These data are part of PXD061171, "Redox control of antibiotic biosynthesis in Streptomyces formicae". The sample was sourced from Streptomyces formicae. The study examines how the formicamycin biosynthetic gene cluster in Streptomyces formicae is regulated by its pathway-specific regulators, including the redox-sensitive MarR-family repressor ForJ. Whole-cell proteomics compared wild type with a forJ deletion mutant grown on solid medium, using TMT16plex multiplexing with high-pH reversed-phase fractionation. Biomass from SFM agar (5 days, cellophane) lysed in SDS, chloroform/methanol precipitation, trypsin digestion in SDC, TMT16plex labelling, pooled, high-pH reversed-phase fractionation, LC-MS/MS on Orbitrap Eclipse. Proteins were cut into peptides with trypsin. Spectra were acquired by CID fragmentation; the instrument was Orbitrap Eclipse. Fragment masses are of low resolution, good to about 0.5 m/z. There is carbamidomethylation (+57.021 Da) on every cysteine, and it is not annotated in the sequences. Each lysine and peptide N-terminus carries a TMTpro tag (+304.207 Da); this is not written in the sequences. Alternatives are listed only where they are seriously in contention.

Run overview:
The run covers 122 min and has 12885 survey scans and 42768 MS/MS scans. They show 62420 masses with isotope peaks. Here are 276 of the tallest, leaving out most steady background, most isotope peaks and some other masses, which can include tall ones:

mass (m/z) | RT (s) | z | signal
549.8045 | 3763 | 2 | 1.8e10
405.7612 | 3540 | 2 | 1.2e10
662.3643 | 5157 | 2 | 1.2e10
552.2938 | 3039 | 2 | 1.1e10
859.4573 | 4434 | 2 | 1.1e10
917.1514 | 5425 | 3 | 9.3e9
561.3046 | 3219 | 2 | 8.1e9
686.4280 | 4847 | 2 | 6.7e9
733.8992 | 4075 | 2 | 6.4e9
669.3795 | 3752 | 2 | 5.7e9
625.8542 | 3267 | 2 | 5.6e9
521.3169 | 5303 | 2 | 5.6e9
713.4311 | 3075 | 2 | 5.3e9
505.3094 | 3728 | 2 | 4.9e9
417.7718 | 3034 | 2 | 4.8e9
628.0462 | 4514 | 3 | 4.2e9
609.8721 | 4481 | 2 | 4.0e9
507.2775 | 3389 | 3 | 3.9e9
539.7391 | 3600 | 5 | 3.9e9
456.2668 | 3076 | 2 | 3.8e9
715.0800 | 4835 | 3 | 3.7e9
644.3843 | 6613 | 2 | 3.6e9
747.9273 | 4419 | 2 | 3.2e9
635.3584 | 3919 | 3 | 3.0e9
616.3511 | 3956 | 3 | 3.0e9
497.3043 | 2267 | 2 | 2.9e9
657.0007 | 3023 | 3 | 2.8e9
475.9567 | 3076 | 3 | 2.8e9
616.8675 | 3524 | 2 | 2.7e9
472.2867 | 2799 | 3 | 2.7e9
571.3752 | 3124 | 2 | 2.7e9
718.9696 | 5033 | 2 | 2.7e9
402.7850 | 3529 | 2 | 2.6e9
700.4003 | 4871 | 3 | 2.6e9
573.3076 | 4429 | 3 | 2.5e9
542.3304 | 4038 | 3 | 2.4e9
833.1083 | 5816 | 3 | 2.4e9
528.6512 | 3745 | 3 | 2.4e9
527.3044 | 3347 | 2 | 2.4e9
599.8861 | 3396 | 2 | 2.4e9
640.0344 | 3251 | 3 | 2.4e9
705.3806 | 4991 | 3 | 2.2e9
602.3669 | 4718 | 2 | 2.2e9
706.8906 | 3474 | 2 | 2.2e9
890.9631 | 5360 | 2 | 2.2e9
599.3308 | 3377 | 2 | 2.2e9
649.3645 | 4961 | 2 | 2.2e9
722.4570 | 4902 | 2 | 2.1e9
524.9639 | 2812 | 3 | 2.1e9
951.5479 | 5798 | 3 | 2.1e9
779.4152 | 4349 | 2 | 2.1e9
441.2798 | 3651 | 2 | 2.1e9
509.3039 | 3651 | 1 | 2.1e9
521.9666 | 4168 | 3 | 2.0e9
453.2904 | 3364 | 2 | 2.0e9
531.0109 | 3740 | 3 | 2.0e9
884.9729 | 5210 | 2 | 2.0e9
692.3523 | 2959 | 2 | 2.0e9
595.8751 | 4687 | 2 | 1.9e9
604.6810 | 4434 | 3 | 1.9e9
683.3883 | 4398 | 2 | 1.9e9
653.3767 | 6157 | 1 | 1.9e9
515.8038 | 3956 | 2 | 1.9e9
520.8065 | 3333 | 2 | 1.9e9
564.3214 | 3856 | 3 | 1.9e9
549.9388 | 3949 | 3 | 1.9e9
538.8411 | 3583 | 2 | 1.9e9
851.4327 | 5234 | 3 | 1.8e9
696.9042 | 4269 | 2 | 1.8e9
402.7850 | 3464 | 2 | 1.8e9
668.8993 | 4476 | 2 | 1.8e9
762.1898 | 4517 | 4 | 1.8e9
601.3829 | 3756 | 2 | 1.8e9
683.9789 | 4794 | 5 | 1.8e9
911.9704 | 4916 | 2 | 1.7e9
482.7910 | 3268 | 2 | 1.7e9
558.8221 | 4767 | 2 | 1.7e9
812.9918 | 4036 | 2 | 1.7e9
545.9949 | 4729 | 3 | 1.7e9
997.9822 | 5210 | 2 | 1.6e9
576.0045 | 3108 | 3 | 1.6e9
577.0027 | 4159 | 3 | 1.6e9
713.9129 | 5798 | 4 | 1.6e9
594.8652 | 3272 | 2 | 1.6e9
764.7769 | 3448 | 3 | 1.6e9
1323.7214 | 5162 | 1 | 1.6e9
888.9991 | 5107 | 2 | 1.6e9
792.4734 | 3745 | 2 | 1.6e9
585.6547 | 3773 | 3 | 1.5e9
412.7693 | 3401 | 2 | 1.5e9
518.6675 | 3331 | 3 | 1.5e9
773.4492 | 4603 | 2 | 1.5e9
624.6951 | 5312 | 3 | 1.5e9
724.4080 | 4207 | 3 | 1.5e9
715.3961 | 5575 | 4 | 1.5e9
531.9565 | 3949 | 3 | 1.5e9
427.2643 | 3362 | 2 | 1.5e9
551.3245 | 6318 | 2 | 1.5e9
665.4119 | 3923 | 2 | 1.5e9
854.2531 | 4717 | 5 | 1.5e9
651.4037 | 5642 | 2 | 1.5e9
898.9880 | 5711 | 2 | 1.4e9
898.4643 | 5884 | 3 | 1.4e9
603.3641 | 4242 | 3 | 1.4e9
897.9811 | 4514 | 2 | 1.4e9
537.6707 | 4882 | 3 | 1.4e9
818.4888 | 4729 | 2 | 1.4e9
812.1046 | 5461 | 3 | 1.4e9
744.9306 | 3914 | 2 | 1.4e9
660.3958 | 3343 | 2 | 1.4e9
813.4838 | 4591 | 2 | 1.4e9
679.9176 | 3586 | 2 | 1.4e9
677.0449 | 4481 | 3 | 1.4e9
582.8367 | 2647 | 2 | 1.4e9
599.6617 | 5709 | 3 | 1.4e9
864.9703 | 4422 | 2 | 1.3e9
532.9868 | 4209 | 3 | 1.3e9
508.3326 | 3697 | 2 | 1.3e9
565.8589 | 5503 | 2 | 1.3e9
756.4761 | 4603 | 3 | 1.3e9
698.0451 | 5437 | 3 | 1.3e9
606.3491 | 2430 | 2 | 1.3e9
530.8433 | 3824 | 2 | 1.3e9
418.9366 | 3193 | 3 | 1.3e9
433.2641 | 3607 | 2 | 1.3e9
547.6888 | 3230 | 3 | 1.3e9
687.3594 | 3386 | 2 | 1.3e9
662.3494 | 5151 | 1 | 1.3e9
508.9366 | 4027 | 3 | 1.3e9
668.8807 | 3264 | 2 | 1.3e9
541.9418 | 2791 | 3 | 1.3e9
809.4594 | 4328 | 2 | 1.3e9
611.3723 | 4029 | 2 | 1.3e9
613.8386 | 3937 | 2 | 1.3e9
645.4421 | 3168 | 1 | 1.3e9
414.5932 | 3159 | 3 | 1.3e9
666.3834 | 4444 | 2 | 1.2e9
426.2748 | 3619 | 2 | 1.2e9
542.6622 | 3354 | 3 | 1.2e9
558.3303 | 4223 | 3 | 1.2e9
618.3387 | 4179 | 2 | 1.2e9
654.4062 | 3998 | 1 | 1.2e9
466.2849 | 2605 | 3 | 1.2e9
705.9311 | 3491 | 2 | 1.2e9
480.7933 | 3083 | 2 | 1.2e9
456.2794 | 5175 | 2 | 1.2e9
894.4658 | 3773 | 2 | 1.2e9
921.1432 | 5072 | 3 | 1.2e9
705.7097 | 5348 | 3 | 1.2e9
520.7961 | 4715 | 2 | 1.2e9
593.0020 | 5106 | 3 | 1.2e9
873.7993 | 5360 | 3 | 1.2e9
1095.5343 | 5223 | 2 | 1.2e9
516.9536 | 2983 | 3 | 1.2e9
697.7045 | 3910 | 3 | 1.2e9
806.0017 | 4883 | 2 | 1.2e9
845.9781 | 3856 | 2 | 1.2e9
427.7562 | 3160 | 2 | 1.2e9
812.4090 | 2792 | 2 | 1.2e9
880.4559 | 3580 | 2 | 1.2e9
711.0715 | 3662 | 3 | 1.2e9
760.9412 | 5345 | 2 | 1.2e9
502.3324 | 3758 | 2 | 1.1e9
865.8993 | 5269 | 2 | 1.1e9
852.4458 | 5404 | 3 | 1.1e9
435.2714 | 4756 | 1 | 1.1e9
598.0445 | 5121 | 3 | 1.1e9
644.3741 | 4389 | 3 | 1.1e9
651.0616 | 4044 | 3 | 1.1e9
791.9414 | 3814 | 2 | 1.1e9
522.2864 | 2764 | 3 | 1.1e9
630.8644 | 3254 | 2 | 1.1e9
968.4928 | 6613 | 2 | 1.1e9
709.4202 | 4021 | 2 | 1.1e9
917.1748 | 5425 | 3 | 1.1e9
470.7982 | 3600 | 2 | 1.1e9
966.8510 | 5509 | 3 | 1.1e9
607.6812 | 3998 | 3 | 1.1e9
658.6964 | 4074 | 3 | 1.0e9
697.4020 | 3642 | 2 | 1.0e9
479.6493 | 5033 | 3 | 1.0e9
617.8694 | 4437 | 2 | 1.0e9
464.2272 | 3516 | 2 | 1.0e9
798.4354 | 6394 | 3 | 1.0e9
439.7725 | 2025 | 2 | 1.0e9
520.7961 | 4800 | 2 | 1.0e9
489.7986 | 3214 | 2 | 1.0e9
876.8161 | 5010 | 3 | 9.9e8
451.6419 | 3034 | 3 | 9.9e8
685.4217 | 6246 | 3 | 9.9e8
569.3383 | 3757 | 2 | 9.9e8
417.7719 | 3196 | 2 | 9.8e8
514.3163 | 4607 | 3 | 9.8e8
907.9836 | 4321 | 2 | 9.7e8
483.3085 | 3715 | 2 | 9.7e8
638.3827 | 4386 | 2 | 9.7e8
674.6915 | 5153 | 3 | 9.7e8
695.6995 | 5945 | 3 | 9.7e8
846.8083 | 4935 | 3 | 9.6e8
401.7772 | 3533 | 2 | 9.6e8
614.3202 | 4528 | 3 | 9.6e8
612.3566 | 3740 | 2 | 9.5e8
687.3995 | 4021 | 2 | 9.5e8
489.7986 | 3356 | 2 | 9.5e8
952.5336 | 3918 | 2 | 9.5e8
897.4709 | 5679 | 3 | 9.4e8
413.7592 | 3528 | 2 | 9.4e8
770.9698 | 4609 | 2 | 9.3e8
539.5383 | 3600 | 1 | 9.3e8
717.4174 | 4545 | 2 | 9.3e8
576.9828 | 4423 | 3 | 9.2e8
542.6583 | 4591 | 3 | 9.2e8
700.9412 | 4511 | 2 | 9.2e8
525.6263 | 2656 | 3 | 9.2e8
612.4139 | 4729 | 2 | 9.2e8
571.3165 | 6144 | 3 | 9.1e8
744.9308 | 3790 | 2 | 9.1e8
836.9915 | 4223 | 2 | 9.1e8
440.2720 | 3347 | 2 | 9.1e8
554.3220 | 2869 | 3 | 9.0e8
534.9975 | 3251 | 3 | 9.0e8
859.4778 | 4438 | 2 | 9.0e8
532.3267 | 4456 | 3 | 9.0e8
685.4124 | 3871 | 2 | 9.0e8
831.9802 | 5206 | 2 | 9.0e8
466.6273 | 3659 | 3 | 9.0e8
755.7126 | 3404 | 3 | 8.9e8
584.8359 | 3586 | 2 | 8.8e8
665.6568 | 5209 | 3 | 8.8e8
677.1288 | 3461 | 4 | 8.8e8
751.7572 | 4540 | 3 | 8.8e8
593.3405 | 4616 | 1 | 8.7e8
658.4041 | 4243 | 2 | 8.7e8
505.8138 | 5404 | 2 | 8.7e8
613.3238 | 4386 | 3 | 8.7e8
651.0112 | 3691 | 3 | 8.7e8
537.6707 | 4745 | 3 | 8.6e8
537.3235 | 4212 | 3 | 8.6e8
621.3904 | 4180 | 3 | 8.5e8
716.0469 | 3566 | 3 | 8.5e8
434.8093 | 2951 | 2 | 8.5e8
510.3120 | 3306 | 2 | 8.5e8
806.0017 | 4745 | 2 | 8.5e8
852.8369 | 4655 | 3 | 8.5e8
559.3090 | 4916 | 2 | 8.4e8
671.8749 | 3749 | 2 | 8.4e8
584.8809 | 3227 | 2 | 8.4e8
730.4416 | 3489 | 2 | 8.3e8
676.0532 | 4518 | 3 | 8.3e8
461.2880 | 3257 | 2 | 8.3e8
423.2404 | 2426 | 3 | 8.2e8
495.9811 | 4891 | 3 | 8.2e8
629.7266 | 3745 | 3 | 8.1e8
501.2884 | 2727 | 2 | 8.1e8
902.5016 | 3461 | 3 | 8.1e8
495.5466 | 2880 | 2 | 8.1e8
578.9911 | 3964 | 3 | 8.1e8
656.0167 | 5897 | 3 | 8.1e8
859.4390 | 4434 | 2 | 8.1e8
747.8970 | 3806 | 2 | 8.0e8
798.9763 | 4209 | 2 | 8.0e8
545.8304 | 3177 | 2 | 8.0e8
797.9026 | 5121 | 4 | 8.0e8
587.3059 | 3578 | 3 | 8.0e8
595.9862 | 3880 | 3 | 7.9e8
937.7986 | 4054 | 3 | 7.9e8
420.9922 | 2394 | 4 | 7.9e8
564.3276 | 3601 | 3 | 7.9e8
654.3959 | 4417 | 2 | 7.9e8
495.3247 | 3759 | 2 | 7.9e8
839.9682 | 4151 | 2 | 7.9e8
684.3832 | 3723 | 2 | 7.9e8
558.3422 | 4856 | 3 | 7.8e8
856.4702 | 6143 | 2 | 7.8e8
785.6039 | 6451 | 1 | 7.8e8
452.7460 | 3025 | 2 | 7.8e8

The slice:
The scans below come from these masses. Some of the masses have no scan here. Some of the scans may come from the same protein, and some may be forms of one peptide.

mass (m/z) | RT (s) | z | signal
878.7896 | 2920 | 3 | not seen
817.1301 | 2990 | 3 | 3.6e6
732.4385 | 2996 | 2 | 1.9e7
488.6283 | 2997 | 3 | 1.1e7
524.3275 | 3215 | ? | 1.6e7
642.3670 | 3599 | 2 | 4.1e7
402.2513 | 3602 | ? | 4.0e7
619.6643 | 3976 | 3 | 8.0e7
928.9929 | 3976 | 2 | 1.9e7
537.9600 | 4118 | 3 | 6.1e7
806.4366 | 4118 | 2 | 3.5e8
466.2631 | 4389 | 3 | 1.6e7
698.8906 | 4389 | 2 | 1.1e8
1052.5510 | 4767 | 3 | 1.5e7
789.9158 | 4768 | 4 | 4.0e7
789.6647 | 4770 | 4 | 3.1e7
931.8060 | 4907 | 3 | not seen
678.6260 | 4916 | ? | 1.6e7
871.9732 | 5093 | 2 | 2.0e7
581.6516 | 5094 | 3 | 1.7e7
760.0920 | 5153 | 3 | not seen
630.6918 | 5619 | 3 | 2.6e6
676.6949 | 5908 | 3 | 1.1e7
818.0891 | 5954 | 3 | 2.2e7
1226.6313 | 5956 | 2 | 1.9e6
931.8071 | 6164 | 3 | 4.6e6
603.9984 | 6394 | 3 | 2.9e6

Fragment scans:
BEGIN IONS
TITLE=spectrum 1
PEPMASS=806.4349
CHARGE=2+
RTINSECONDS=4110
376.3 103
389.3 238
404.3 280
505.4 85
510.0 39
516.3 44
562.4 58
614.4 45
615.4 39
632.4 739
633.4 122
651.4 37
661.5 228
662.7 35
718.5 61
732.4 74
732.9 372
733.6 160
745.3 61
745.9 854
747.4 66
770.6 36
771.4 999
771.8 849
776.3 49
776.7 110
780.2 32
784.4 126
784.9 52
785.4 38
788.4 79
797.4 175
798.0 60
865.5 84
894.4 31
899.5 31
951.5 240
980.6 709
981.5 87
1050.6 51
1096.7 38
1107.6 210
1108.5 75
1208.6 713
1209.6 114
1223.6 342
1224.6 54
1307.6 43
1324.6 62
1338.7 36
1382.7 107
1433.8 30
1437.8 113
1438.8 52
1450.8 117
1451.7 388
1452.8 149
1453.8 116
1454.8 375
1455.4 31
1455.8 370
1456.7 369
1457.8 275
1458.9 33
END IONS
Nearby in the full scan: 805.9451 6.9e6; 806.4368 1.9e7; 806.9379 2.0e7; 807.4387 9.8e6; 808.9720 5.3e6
Fragment annotation:
a1	376.3
y3	389.3
b1	404.3
b2	505.4
b3	562.4
y5-H2O	614.4
y5	632.4
y5 M+1	633.4
b4	661.5
b5	718.5
y6	747.4
p-H2O^2	797.4
b6	865.5
y7	894.4
y8	951.5
b7	980.6
b7 M+1	981.5
y9	1050.6
y10	1107.6
y11	1208.6
y11 M+1	1209.6
b9	1223.6
b9 M+1	1224.6
b10-NH3	1307.6
b10	1324.6
b11	1437.8
b11 M+1	1438.8
Leading candidate: VTGVGFDQDTLR
P(correct): 99%
Protein: Trk system potassium uptake protein TrkA (KY5_6008c, A0A291QHN4)

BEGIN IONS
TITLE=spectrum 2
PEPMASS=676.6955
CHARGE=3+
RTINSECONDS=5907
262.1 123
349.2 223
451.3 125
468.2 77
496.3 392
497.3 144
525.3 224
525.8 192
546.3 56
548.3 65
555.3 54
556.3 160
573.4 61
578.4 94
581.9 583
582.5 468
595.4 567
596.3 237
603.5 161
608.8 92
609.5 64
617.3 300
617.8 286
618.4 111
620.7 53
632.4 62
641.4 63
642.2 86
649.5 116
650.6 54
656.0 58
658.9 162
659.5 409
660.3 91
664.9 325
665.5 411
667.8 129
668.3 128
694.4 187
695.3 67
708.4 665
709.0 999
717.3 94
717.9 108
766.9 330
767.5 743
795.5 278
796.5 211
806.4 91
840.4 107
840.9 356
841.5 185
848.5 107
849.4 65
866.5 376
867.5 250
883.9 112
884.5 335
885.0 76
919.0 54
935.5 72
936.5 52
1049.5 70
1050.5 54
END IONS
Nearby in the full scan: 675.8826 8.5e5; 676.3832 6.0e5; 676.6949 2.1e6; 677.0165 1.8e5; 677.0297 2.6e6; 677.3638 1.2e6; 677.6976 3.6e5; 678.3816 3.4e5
Fragment annotation:
y2	262.1
y3	349.2
y4	496.3
y4 M+1	497.3
b6^2	525.3
b2	578.4
b7^2	581.9
y5	595.4
y5 M+1	596.3
b8^2	617.3
a3	649.5
b9-H2O^2	658.9
y6	694.4
y6 M+1	695.3
b10-H2O^2	708.4
b11^2	766.9
y7	795.5
b4	806.4
b12^2	840.9
y8-H2O	848.5
y8	866.5
y8 M+1	867.5
b13^2	884.5
b5	935.5
b5 M+1	936.5
b6	1049.5
b6 M+1	1050.5
Leading candidate: SWVEENLATVVFSSR
P(correct): 99%
Protein: PNPLA domain-containing protein (KY5_6746c, A0A291QJW7)

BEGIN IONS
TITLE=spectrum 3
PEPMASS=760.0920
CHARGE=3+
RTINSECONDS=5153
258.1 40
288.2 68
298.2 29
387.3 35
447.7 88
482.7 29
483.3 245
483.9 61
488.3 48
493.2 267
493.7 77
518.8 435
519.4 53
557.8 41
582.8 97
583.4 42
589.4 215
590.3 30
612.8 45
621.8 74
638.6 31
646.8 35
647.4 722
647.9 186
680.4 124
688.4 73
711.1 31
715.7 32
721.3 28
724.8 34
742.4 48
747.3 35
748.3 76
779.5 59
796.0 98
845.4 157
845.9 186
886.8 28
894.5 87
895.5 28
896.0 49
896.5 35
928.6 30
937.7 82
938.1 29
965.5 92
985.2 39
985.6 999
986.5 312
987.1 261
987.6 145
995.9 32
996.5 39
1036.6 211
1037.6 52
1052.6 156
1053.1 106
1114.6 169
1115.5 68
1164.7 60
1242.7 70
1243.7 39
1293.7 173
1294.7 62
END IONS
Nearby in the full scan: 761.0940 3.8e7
Fragment annotation:
y2	288.2
y3	387.3
b5^2	447.7
b6^2	483.3
y4	488.3
y9^2	493.2
b7^2	518.8
y10^2	557.8
b8^2	582.8
y5	589.4
y5 M+1	590.3
y11-H2O^2	612.8
y11^2	621.8
b9^2	647.4
b3	680.4
y6	688.4
y7-NH3	742.4
b4	779.5
b12^2	796.0
b13^2	845.9
b5	894.5
b5 M+1	895.5
b14^2	896.0
b15-H2O^2	937.7
b6	965.5
y9	985.6
y9 M+1	986.5
b16-H2O^2	987.1
b16^2	995.9
b7	1036.6
b7 M+1	1037.6
b17^2	1052.6
y10	1114.6
y10 M+1	1115.5
b8	1164.7
y11	1242.7
y11 M+1	1243.7
b9	1293.7
b9 M+1	1294.7
Leading candidate: YLVVDAAQEPEAVTTVIR
P(correct): 99%
Protein: Thymidylate kinase (tmk, A0A291QD58)

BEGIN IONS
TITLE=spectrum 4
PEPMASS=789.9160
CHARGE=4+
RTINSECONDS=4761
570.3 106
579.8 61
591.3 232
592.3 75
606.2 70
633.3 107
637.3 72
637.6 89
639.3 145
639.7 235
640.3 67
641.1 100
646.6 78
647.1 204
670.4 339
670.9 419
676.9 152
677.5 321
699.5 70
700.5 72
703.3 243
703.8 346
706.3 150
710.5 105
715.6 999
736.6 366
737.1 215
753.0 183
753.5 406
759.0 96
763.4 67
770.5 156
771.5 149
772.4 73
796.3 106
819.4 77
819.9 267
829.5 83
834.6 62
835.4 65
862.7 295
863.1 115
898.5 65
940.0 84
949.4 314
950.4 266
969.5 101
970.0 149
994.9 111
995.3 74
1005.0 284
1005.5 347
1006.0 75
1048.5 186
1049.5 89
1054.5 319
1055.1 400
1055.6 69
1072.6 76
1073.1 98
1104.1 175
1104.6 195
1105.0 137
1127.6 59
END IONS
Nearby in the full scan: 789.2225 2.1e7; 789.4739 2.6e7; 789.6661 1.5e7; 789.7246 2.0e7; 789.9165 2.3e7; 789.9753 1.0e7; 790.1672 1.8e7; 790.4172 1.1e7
Fragment annotation:
y5	591.3
y5 M+1	592.3
y6	706.3
y7	834.6
y8	949.4
b16^2	969.5
b17^2	1005.5
y9	1048.5
y9 M+1	1049.5
b18^2	1054.5
b19^2 or y20-H2O^2	1104.1
Leading candidate: VGSALAQNLEQQGHTVAVVDQDPTAFR picked at isotope +1
P(correct): 80%
Protein: Trk system potassium uptake protein TrkA (KY5_6008c, A0A291QHN4), if the peptide is right

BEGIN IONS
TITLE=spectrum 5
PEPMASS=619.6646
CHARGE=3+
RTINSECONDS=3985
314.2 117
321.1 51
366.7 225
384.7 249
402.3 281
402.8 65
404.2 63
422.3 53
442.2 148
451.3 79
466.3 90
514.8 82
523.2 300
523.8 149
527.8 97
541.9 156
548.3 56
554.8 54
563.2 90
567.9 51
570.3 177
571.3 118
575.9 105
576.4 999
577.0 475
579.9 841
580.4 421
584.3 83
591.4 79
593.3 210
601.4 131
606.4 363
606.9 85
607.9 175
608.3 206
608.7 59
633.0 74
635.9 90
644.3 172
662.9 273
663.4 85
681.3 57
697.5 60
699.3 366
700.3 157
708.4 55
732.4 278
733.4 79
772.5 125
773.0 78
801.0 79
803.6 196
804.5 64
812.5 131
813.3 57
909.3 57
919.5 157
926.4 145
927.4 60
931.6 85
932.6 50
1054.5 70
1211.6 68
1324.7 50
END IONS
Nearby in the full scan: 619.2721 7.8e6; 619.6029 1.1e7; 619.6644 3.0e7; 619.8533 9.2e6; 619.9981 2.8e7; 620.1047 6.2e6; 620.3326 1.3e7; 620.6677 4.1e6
Fragment annotation:
y3	314.2
b5^2	366.7
b6^2	402.3
b1	404.2
y4	442.2
b7^2	466.3
b8^2	523.2
y9^2	527.8
b3	548.3
y10^2	563.2
y5	570.3
b9^2	579.9
a4	591.4
b4-H2O	601.4
b10^2	644.3
y6-H2O	681.3
y6	699.3
y6 M+1	700.3
b11^2	708.4
b5	732.4
b5 M+1	733.4
b12^2	772.5
b13^2	801.0
b6	803.6
b6 M+1	804.5
y7	812.5
y7 M+1	813.3
y8	926.4
y8 M+1	927.4
b7	931.6
b7 M+1	932.6
y9	1054.5
Leading candidate: VGSALAQNLEQQGHT
P(correct): 99%
Protein: Trk system potassium uptake protein TrkA (KY5_6008c, A0A291QHN4)

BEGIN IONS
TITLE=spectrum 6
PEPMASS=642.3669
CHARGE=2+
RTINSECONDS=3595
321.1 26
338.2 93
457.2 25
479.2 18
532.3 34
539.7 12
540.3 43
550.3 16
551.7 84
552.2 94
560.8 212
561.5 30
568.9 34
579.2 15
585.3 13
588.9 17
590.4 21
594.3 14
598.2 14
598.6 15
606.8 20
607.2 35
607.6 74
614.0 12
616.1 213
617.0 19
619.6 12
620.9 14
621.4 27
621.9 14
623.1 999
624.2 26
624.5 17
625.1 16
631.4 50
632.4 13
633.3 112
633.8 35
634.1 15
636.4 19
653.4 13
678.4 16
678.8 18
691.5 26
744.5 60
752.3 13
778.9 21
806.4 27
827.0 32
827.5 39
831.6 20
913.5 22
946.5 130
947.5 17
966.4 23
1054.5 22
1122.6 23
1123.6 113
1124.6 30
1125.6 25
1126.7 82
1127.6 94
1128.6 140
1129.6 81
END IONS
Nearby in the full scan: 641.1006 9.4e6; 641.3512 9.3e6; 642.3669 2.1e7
Fragment annotation:
y2-NH3	321.1
y2	338.2
b3	532.3
y4	540.3
b8^2	552.2
b4	631.4
b4 M+1	632.4
p-H2O^2	633.3
b5	744.5
b6	831.6
b7	946.5
b7 M+1	947.5
Leading candidate: GAVVISDRY
P(correct): 85%
Protein: Thymidylate kinase (tmk, A0A291QD58)

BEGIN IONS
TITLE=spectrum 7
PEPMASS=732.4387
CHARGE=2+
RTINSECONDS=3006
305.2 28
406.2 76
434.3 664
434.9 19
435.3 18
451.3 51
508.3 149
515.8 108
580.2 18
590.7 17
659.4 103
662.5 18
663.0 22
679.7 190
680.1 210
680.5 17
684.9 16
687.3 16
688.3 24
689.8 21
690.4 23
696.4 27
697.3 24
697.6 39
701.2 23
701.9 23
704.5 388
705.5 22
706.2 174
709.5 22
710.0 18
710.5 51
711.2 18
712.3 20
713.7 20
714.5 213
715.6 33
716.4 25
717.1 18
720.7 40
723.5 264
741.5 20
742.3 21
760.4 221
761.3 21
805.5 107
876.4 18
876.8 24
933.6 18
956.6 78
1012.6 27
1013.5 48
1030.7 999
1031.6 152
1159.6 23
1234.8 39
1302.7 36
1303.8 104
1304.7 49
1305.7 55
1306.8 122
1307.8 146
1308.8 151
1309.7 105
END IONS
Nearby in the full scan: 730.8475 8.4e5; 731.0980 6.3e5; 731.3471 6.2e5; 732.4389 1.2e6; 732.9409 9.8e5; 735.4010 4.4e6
Fragment annotation:
a1	406.2
b1	434.3
y1	451.3
y2	508.3
y8^2	515.8
b4	659.4
y4	704.5
y4 M+1	705.5
p-H2O^2	723.5
b5	760.4
b5 M+1	761.3
y5	805.5
b7	956.6
y8-H2O	1012.6
y8	1030.7
y8 M+1	1031.6
Leading candidate: EPGATPVGK
P(correct): 99%
Protein: Thymidylate kinase (tmk, A0A291QD58)

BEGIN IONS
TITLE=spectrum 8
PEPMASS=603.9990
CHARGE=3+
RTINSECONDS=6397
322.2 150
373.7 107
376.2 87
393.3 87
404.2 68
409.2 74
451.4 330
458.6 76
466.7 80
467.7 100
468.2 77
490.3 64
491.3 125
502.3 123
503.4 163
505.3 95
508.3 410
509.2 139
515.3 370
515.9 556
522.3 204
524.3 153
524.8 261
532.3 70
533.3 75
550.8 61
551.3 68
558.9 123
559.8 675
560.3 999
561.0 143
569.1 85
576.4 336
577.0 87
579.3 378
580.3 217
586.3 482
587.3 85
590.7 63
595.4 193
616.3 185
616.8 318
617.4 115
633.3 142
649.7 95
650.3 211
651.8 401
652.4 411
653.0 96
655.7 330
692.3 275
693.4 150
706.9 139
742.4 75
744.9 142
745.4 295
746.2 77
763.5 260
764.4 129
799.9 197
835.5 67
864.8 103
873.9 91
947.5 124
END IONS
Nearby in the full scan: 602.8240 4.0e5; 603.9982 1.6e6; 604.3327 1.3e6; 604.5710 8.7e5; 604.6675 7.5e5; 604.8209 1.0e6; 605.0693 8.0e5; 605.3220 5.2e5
Fragment annotation:
y2	322.2
b1	376.2
y3	393.3
y4-H2O	490.3
y4	508.3
y4 M+1	509.2
b7-H2O^2	515.3
b7^2	524.8
b8-H2O^2	550.8
b8^2	559.8
b3	576.4
y5	579.3
b9^2	616.8
b10^2	652.4
y6	692.3
y6 M+1	693.4
b12^2	744.9
y7	763.5
y7 M+1	764.4
Leading candidate: AAEAWTLALADAFR
P(correct): 99%
Protein: L-fuco-beta-pyranose dehydrogenase (KY5_0904c, A0A291Q2T6)

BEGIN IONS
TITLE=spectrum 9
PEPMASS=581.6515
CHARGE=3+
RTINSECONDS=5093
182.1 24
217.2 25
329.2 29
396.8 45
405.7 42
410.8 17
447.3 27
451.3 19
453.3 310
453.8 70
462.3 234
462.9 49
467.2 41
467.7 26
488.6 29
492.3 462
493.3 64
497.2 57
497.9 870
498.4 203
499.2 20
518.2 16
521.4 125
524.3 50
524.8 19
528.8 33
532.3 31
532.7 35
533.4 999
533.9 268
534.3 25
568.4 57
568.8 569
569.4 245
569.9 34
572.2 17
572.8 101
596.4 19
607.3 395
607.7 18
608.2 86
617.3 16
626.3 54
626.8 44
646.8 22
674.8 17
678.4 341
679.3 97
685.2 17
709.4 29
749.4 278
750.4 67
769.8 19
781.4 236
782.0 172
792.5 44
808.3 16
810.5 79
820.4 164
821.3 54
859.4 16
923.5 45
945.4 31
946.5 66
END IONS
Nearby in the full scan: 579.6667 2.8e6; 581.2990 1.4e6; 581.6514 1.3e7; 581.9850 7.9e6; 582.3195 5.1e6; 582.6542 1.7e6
Fragment annotation:
y1	182.1
b6^2	462.3
y9^2	467.2
y4	492.3
y4 M+1	493.3
b7^2	497.9
b8-H2O^2	524.3
b8^2	533.4
a3	568.4
b9^2	568.8
b3	596.4
y5	607.3
b10^2	626.3
y6	678.4
y6 M+1	679.3
b4	709.4
y7	749.4
y7 M+1	750.4
b13^2	781.4
b5-H2O	792.5
b5	810.5
y8	820.4
y8 M+1	821.3
b6	923.5
Leading candidate: SGFLTLAAADPGRY
P(correct): 99%
Protein: Thymidylate kinase (tmk, A0A291QD58)

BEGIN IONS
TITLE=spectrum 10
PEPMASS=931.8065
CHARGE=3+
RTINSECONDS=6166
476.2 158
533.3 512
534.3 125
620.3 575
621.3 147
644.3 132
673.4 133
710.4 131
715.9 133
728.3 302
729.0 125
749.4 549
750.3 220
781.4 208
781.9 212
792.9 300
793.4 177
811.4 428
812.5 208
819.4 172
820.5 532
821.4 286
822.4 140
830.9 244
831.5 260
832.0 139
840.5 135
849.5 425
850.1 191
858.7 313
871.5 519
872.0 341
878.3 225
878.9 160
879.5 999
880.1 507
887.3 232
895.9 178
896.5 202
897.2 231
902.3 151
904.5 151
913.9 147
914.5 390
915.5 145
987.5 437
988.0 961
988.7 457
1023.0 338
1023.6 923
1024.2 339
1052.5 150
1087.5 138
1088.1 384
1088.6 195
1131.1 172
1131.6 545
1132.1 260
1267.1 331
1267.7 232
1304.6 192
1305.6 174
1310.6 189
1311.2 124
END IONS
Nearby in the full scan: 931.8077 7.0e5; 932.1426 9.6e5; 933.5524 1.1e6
Fragment annotation:
y4	476.2
y5	533.3
y5 M+1	534.3
y6	620.3
y6 M+1	621.3
b4 or y13^2	673.4
b13-H2O^2	715.9
y7	749.4
y7 M+1	750.3
b14^2	781.4
y8	820.5
y8 M+1	821.4
b15^2	830.9
b16^2	895.9
b18^2	987.5
b19^2	1023.0
b20^2	1087.5
b21^2	1131.1
b24^2	1267.1
b11	1304.6
b11 M+1	1305.6
b25^2	1310.6
Leading candidate: TGPLDDGGSSLSGLVEALAESGDVSR
P(correct): 90%
Protein: Uncharacterized protein (KY5_4158c, A0A291QCD7)

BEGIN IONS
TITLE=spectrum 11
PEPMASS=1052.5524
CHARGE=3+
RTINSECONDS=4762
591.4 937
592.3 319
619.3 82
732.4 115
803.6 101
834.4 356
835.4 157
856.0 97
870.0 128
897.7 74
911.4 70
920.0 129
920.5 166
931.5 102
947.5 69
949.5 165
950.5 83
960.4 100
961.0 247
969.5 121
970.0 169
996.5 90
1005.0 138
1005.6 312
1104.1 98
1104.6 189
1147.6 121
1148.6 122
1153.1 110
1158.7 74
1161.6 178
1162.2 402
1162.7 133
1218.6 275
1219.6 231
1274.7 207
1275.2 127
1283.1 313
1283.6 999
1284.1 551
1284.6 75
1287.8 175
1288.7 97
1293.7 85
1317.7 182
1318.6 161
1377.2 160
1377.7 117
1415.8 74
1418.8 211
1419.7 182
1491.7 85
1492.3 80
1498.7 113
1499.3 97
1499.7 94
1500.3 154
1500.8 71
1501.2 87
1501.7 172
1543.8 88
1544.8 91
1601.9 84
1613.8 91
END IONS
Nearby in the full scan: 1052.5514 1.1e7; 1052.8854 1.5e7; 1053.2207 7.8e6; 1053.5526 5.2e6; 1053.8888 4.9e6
Fragment annotation:
y5	591.4
y5 M+1	592.3
b4	619.3
b5	732.4
b6	803.6
y7	834.4
y7 M+1	835.4
b15^2	920.5
b7 or y8-H2O	931.5
y8	949.5
y8 M+1	950.5
b16^2	969.5
b17^2	1005.0
b19^2 or y20-H2O^2	1104.1
y10	1147.6
b9	1158.7
b20^2	1161.6
y11	1218.6
y11 M+1	1219.6
b22^2	1283.6
b10	1287.8
b10 M+1	1288.7
y12	1317.7
y12 M+1	1318.6
y26^2	1377.2
b11	1415.8
y13	1418.8
y13 M+1	1419.7
b12	1543.8
b12 M+1	1544.8
Leading candidate: VGSALAQNLEQQGHTVAVVDQDPTAFR
P(correct): 99%
Protein: Trk system potassium uptake protein TrkA (KY5_6008c, A0A291QHN4)

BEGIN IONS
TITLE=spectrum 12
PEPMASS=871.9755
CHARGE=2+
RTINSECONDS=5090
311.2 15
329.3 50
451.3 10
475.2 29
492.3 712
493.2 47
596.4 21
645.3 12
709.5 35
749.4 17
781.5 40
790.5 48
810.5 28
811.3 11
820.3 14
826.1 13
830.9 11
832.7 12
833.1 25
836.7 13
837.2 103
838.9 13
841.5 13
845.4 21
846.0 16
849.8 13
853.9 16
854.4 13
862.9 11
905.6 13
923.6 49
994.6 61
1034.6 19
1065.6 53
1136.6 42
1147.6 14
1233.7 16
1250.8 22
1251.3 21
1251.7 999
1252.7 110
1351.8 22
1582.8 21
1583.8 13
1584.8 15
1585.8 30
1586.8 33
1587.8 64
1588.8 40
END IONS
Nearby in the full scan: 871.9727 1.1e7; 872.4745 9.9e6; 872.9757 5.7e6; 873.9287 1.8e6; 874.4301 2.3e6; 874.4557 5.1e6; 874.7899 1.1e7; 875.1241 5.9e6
Same neutral mass as scan 9, at another charge and at about the same time. Shared peaks include scan 9's b3, b4, b5, b6, b13^2 and y4.
Fragment annotation:
y4-NH3	475.2
y4	492.3
y4 M+1	493.2
b3	596.4
b4	709.5
b13^2	781.5
b5	810.5
b5 M+1	811.3
b6-H2O	905.6
b6	923.6
b7	994.6
b8	1065.6
b9	1136.6
b10-H2O	1233.7
b10	1251.7
b10 M+1	1252.7
y13	1351.8
Leading candidate: SGFLTLAAADPGRY
P(correct): 99%
Protein: Thymidylate kinase (tmk, A0A291QD58)

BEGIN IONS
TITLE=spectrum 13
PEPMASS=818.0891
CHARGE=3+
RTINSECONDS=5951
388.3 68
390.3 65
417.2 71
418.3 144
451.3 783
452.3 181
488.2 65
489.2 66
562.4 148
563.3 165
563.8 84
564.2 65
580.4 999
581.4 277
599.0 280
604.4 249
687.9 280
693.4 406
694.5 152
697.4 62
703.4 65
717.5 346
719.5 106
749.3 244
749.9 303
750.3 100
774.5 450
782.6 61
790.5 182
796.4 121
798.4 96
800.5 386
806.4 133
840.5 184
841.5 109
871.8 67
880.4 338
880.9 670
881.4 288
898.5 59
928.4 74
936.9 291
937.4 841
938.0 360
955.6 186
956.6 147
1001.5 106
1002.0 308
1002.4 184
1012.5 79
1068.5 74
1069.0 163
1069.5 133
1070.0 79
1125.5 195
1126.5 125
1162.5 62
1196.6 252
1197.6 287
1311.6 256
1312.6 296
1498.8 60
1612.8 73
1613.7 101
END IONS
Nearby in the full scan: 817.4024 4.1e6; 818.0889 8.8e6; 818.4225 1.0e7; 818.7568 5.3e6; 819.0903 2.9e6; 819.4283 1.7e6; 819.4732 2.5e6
Fragment annotation:
y1	451.3
y1 M+1	452.3
y2-H2O	562.4
b7^2 or y2-NH3	563.3
y2	580.4
y2 M+1	581.4
b8^2	599.0
y3	693.4
y3 M+1	694.5
b10^2	749.3
b4	796.4
b11-H2O^2 or b11-NH3^2	798.4
y4	840.5
y4 M+1	841.5
b12^2	880.4
b13^2	937.4
y5	955.6
b14^2	1002.0
b6	1012.5
b7	1125.5
b7 M+1	1126.5
b8	1196.6
b9	1311.6
b11	1612.8
Leading candidate: NFTETDLADWDFLEK
P(correct): 99%
Protein: L-fuco-beta-pyranose dehydrogenase (KY5_0904c, A0A291Q2T6)

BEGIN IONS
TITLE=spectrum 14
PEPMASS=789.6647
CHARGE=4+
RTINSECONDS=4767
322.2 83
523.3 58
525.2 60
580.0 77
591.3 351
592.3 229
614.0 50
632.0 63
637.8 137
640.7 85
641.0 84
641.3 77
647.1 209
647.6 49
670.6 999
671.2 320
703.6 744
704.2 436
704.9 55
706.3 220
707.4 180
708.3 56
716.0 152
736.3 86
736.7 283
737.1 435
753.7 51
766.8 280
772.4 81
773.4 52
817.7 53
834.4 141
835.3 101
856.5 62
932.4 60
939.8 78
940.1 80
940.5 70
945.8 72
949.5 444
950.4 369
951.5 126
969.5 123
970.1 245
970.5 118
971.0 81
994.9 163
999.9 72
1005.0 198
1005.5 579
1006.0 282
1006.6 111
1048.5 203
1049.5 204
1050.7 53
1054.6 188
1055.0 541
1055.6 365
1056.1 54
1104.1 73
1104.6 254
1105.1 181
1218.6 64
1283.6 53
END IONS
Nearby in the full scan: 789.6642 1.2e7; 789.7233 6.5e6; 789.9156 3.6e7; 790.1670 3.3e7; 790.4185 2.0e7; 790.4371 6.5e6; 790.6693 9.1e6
Same neutral mass as scan 11, in a different charge state and at about the same time. Recurring here: scan 11's b16^2, y5, y7, y8 and y11.
Fragment annotation:
y2	322.2
y5	591.3
y6	706.3
y7	834.4
y8-NH3	932.4
y8	949.5
b16^2	969.5
y18^2	999.9
b17^2	1005.5
y9	1048.5
b18^2	1055.0
y11	1218.6
Leading candidate: VGSALAQNLEQQGHTVAVVDQDPTAFR
P(correct): 90%
Protein: Trk system potassium uptake protein TrkA (KY5_6008c, A0A291QHN4)

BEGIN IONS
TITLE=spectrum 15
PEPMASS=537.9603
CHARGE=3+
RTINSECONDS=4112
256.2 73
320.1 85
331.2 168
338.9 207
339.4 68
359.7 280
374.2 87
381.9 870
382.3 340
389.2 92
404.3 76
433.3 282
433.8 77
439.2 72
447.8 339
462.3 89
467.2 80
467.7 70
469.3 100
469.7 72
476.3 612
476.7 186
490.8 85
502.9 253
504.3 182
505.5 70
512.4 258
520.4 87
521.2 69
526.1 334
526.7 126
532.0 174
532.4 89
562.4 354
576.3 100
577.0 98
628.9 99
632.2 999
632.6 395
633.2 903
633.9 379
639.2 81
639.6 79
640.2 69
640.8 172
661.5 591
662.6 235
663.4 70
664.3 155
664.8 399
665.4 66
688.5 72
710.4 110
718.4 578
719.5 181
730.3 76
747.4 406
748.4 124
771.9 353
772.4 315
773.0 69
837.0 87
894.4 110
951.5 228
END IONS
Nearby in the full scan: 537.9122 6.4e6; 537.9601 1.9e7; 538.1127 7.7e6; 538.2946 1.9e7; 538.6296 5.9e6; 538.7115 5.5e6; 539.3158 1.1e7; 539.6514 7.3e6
The same neutral mass as scan 1, in a different charge state and at about the same time. Shared peaks include scan 1's b3, b4, b5, y3, y5, y6, y7 and y8.
Fragment annotation:
y6^2	374.2
y3	389.2
b1	404.3
b6^2	433.3
y7^2	447.8
y8^2	476.3
b7^2	490.8
y4	504.3
y9^2	526.1
p-H2O^3	532.0
b3	562.4
y5	632.2
b4	661.5
b4 M+1	662.6
b11-H2O^2	710.4
b5	718.4
y6-NH3	730.3
y6	747.4
y6 M+1	748.4
y7	894.4
y8	951.5
Leading candidate: VTGVGFDQDTLR
P(correct): 99%
Protein: Trk system potassium uptake protein TrkA (KY5_6008c, A0A291QHN4)

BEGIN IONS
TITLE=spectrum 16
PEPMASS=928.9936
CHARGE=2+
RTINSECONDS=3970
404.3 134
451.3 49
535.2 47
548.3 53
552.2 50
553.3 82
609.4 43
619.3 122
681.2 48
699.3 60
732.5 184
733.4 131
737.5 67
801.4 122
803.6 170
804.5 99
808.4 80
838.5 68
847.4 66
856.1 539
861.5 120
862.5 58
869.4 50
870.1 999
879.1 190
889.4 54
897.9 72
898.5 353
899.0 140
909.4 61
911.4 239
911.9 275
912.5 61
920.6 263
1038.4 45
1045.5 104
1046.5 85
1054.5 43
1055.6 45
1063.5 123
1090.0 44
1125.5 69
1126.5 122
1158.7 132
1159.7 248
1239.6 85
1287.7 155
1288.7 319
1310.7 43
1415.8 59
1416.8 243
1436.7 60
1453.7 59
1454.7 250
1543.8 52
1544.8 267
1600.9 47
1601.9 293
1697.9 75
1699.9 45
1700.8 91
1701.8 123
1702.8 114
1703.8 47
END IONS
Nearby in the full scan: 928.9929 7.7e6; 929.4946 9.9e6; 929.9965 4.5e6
Same neutral mass as scan 5, in a different charge state and at about the same time. The peaks in common include scan 5's b1, b3, b5, b6, y6 and y9.
Fragment annotation:
b1	404.3
b3	548.3
y5-H2O	552.2
y5-NH3	553.3
b4	619.3
y6-H2O	681.2
y6	699.3
b5	732.5
b6	803.6
b6 M+1	804.5
y8-NH3	909.4
b8	1045.5
b8 M+1	1046.5
y9	1054.5
y10	1125.5
b9	1158.7
b10	1287.7
b11	1415.8
y14-NH3	1436.7
y14	1453.7
b12	1543.8
b13	1600.9
Leading candidate: VGSALAQNLEQQGHT
P(correct): 99%
Protein: Trk system potassium uptake protein TrkA (KY5_6008c, A0A291QHN4)

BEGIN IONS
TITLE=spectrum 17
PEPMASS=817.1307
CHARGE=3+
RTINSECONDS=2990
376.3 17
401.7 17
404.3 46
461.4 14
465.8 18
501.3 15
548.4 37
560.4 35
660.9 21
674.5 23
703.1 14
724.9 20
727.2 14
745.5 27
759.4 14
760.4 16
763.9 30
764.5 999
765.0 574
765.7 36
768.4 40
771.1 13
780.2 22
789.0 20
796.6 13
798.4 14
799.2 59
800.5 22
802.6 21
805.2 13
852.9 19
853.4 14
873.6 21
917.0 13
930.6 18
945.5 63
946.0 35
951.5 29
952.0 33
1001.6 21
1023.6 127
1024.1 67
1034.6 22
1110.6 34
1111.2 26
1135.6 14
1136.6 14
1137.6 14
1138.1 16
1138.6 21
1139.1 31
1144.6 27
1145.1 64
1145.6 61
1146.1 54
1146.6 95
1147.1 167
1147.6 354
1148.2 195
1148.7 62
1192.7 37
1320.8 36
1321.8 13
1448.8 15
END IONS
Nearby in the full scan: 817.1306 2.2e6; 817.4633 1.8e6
Fragment annotation:
b1	404.3
b2	461.4
y2	548.4
b3	560.4
y11^2	660.9
b5	674.5
y13^2	724.9
b6	745.5
b7	802.6
b9	930.6
y20^2	945.5
b21^2	951.5
b10	1001.6
y22^2	1023.6
y7	1034.6
y9	1192.7
y11	1320.8
y11 M+1	1321.8
y13	1448.8
Leading candidate: VGVGGAGAGAGAGAGTGSVSRPK
P(correct): 90%
Protein: Thymidylate kinase (tmk, A0A291QD58)

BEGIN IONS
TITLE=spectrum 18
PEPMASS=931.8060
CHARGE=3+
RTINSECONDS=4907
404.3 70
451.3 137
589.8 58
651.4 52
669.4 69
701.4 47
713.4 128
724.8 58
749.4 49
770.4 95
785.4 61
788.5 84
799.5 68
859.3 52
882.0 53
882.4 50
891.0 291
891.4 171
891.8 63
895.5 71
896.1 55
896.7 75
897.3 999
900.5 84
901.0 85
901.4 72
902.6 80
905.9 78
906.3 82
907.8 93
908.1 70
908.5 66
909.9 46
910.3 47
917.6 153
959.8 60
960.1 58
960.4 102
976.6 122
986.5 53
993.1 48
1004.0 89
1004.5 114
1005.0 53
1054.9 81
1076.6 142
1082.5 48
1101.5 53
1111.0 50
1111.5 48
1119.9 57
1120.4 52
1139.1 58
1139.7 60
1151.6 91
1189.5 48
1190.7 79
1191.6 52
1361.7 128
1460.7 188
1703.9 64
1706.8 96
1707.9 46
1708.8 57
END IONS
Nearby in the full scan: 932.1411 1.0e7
Fragment annotation:
b13^2	724.8
y7	749.4
b5-H2O	770.4
b5	788.5
b16^2	895.5
y19-H2O^2	908.5
y19^2	917.6
b7	960.4
y10-H2O	986.5
y10	1004.5
a9	1076.6
Leading candidate: TGPLDDGGSSLSGLVEALAESGDVSR
P(correct): 60%
Protein: Uncharacterized protein (KY5_4158c, A0A291QCD7), if the peptide is right

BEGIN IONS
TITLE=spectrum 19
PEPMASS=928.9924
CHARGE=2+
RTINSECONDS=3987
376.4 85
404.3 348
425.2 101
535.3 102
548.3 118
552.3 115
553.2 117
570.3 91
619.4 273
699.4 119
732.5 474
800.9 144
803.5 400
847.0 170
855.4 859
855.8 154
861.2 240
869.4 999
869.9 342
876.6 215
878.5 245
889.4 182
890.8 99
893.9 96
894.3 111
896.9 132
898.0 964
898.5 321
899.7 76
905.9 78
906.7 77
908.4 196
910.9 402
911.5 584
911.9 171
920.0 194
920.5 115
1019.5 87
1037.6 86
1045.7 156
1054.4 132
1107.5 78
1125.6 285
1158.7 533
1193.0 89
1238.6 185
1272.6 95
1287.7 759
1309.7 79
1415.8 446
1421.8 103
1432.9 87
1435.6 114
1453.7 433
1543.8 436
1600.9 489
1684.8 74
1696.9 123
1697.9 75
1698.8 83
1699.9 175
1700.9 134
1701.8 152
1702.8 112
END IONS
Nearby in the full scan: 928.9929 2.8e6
The same neutral mass as scan 5, in a different charge state and at about the same time. Recurring here: scan 5's b1, b3, b5, b6, y5, y6 and y9.
Fragment annotation:
a1	376.4
b1	404.3
y4-NH3	425.2
b3	548.3
y5-H2O	552.3
y5-NH3	553.2
y5	570.3
b4	619.4
y6	699.4
b5	732.5
b6	803.5
b14^2	869.4
y8-H2O	908.4
p-H2O^2	920.0
b8	1045.7
y9	1054.4
y10-H2O	1107.5
y10	1125.6
b9	1158.7
y11	1238.6
b10	1287.7
y12	1309.7
b11	1415.8
y14-H2O	1435.6
y14	1453.7
b12	1543.8
b13	1600.9
Leading candidate: VGSALAQNLEQQGHT
P(correct): 99%
Protein: Trk system potassium uptake protein TrkA (KY5_6008c, A0A291QHN4)

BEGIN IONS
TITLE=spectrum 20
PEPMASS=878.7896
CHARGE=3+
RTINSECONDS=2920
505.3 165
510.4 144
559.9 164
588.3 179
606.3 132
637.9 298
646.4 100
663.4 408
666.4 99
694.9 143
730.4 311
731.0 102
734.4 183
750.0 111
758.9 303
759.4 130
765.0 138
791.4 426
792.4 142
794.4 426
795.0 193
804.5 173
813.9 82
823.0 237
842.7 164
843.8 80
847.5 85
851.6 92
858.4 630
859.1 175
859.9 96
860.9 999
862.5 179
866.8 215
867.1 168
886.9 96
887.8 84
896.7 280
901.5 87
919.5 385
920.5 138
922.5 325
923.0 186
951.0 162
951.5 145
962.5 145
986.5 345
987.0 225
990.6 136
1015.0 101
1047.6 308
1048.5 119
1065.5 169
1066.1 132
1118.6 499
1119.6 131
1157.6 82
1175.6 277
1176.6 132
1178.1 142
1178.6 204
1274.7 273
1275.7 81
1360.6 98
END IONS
Fragment annotation:
y5	505.3
y14^2 or b10^2	559.9
y15^2 or y6-H2O	588.3
y6	606.3
b4	646.4
y7	663.4
y19^2 or b15^2	730.4
y8	734.4
b16-H2O^2 or y20-H2O^2	750.0
y20^2 or b16^2	758.9
y9	791.4
y9 M+1	792.4
b17^2	794.4
b6	804.5
b18^2	823.0
b19^2	858.4
y10	862.5
y11	919.5
y11 M+1	920.5
b21^2	922.5
b22^2	951.0
b8	962.5
b23^2	986.5
y12	990.6
b24^2	1015.0
y13	1047.6
y13 M+1	1048.5
b25^2	1065.5
b10 or y14	1118.6
y15-H2O or b11-H2O	1157.6
y15 or b11	1175.6
b12	1274.7
b12 M+1	1275.7
y18	1360.6
Leading candidate: AAQASASAGVGVGGAGAGAGAGAGTGSVSR
P(correct): 99%
Protein: Thymidylate kinase (tmk, A0A291QD58)

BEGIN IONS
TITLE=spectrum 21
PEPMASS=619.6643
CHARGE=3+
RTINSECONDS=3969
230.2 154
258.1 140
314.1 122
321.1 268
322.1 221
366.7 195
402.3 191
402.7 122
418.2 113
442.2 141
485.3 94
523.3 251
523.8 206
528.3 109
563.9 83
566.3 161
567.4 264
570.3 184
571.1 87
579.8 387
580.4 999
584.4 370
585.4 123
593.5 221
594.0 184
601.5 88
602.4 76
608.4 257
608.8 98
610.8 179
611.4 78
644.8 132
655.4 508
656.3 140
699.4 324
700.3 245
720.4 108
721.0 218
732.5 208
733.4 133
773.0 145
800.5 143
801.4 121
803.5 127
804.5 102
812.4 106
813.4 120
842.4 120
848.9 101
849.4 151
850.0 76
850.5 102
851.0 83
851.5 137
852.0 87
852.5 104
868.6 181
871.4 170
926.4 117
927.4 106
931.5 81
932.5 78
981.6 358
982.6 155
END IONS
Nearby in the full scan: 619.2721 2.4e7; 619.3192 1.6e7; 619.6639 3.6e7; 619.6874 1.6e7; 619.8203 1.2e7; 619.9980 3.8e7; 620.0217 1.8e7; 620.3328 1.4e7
The same neutral mass as scan 19, at another charge and at about the same time. The peaks in common include scan 19's b5, b6, y5 and y6.
Fragment annotation:
y3	314.1
y4	442.2
b8^2	523.3
y5	570.3
y5 M+1	571.1
b9^2	579.8
b4-H2O	601.5
y12^2	655.4
y6	699.4
b5	732.5
b6	803.5
y7	812.4
y8	926.4
b7	931.5
Leading candidate: VGSALAQNLEQQGHT
P(correct): 99%
Protein: Trk system potassium uptake protein TrkA (KY5_6008c, A0A291QHN4)

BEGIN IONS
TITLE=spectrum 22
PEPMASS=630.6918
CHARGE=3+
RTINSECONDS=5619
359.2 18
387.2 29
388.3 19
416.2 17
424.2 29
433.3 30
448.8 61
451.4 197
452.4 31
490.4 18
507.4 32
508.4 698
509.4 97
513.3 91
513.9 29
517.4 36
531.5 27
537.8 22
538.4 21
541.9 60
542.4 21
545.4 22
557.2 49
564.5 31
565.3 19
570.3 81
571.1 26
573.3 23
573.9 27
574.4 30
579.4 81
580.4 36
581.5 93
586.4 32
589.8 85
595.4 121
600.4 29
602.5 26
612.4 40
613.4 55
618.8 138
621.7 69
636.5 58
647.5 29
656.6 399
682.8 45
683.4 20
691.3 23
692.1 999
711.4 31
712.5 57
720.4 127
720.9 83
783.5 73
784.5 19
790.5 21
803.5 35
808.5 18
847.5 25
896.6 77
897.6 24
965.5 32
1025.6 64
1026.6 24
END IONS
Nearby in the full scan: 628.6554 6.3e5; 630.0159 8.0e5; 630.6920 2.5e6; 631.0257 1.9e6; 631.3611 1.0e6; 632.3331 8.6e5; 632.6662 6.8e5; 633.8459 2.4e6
Fragment annotation:
y1	451.4
y2	508.4
y2 M+1	509.4
b6^2	513.3
b7^2	541.9
b8^2	570.3
y3	579.4
y3 M+1	580.4
b2-H2O or y10-NH3^2	581.5
y10^2	589.8
b9-H2O^2	618.8
y4	636.5
b10^2	656.6
b11^2	692.1
b3	712.5
b4	783.5
b4 M+1	784.5
y6	808.5
b5	896.6
b5 M+1	897.6
b6	1025.6
b6 M+1	1026.6
Leading candidate: FFIALEGGDGAGK
P(correct): 99%
Protein: Thymidylate kinase (tmk, A0A291QD58)

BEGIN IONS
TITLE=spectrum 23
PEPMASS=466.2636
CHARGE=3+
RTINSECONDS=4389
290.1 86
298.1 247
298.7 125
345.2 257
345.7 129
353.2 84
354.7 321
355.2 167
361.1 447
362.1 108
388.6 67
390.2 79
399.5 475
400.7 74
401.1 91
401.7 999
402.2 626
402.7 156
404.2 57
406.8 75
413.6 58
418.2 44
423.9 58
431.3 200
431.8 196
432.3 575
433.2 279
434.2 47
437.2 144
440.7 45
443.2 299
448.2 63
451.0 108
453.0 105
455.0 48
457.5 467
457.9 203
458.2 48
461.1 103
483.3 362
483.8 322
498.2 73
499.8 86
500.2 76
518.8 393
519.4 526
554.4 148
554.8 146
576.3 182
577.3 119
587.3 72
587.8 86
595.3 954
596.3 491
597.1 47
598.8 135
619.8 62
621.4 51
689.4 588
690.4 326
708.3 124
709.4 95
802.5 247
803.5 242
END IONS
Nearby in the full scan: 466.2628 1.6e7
Fragment annotation:
y2	290.1
y5^2	298.1
y6^2	354.7
y3	361.1
y3 M+1	362.1
b5^2	401.7
y4	432.3
b6^2	483.3
b7^2	518.8
b8^2	554.4
b3	576.3
y5	595.3
y5 M+1	596.3
b4	689.4
b4 M+1	690.4
y6	708.3
b5	802.5
Leading candidate: AEALLYAADR
P(correct): 99%
Protein: Thymidylate kinase (tmk, A0A291QD58)

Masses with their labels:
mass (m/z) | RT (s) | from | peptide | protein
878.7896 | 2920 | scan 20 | AAQASASAGVGVGGAGAGAGAGAGTGSVSR | tmk
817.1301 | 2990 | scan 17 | VGVGGAGAGAGAGAGTGSVSRPK | tmk
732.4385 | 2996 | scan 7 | EPGATPVGK | tmk
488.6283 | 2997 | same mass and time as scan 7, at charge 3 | EPGATPVGK | tmk
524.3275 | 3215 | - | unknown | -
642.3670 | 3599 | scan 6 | GAVVISDRY | tmk
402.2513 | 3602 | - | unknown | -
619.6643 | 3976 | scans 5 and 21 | VGSALAQNLEQQGHT | Trk system potassium uptake protein TrkA (A0A291QHN4)
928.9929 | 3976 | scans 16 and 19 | VGSALAQNLEQQGHT | Trk system potassium uptake protein TrkA (A0A291QHN4)
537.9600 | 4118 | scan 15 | VTGVGFDQDTLR | Trk system potassium uptake protein TrkA (A0A291QHN4)
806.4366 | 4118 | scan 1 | VTGVGFDQDTLR | Trk system potassium uptake protein TrkA (A0A291QHN4)
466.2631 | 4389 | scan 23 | AEALLYAADR | tmk
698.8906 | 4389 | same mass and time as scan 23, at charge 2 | AEALLYAADR | tmk
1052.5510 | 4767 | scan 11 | VGSALAQNLEQQGHTVAVVDQDPTAFR | Trk system potassium uptake protein TrkA (A0A291QHN4)
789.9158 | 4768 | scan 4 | VGSALAQNLEQQGHTVAVVDQDPTAFR picked at isotope +1 (uncertain) | Trk system potassium uptake protein TrkA (A0A291QHN4), if the peptide is right
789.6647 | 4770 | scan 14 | VGSALAQNLEQQGHTVAVVDQDPTAFR | Trk system potassium uptake protein TrkA (A0A291QHN4)
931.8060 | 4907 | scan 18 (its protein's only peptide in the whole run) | TGPLDDGGSSLSGLVEALAESGDVSR (uncertain) | Uncharacterized protein (A0A291QCD7), if the peptide is right (rests on one peptide)
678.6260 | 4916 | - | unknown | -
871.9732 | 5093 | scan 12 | SGFLTLAAADPGRY | tmk
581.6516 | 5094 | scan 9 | SGFLTLAAADPGRY | tmk
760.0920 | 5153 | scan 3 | YLVVDAAQEPEAVTTVIR | tmk
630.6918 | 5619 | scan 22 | FFIALEGGDGAGK | tmk
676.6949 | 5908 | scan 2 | SWVEENLATVVFSSR | PNPLA domain-containing protein (A0A291QJW7)
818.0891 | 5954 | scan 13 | NFTETDLADWDFLEK | L-fuco-beta-pyranose dehydrogenase (A0A291Q2T6)
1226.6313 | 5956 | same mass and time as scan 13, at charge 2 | NFTETDLADWDFLEK | L-fuco-beta-pyranose dehydrogenase (A0A291Q2T6)
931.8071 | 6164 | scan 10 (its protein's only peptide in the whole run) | TGPLDDGGSSLSGLVEALAESGDVSR | Uncharacterized protein (A0A291QCD7) (rests on one peptide)
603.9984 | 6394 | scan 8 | AAEAWTLALADAFR | L-fuco-beta-pyranose dehydrogenase (A0A291Q2T6)

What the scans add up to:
- Scans 1, 5, 11, 14, 15, 16, 19 and 21: 3 peptides of Trk system potassium uptake protein TrkA (KY5_6008c, A0A291QHN4). These scans cover residues 17-43 and 54-65 of its 228 residues. Scan 4 may belong here too.
- Scans 3, 6, 7, 9, 12, 17, 20, 22 and 23: 8 peptides of Thymidylate kinase (tmk, A0A291QD58). These scans cover residues 510-522, 545-553, 571-580, 595-603, 672-702 and 871-902 of its 1074 residues.
- Scans 8 and 13: 2 peptides of L-fuco-beta-pyranose dehydrogenase (KY5_0904c, A0A291Q2T6). These scans cover residues 101-115 and 164-177 of its 246 residues.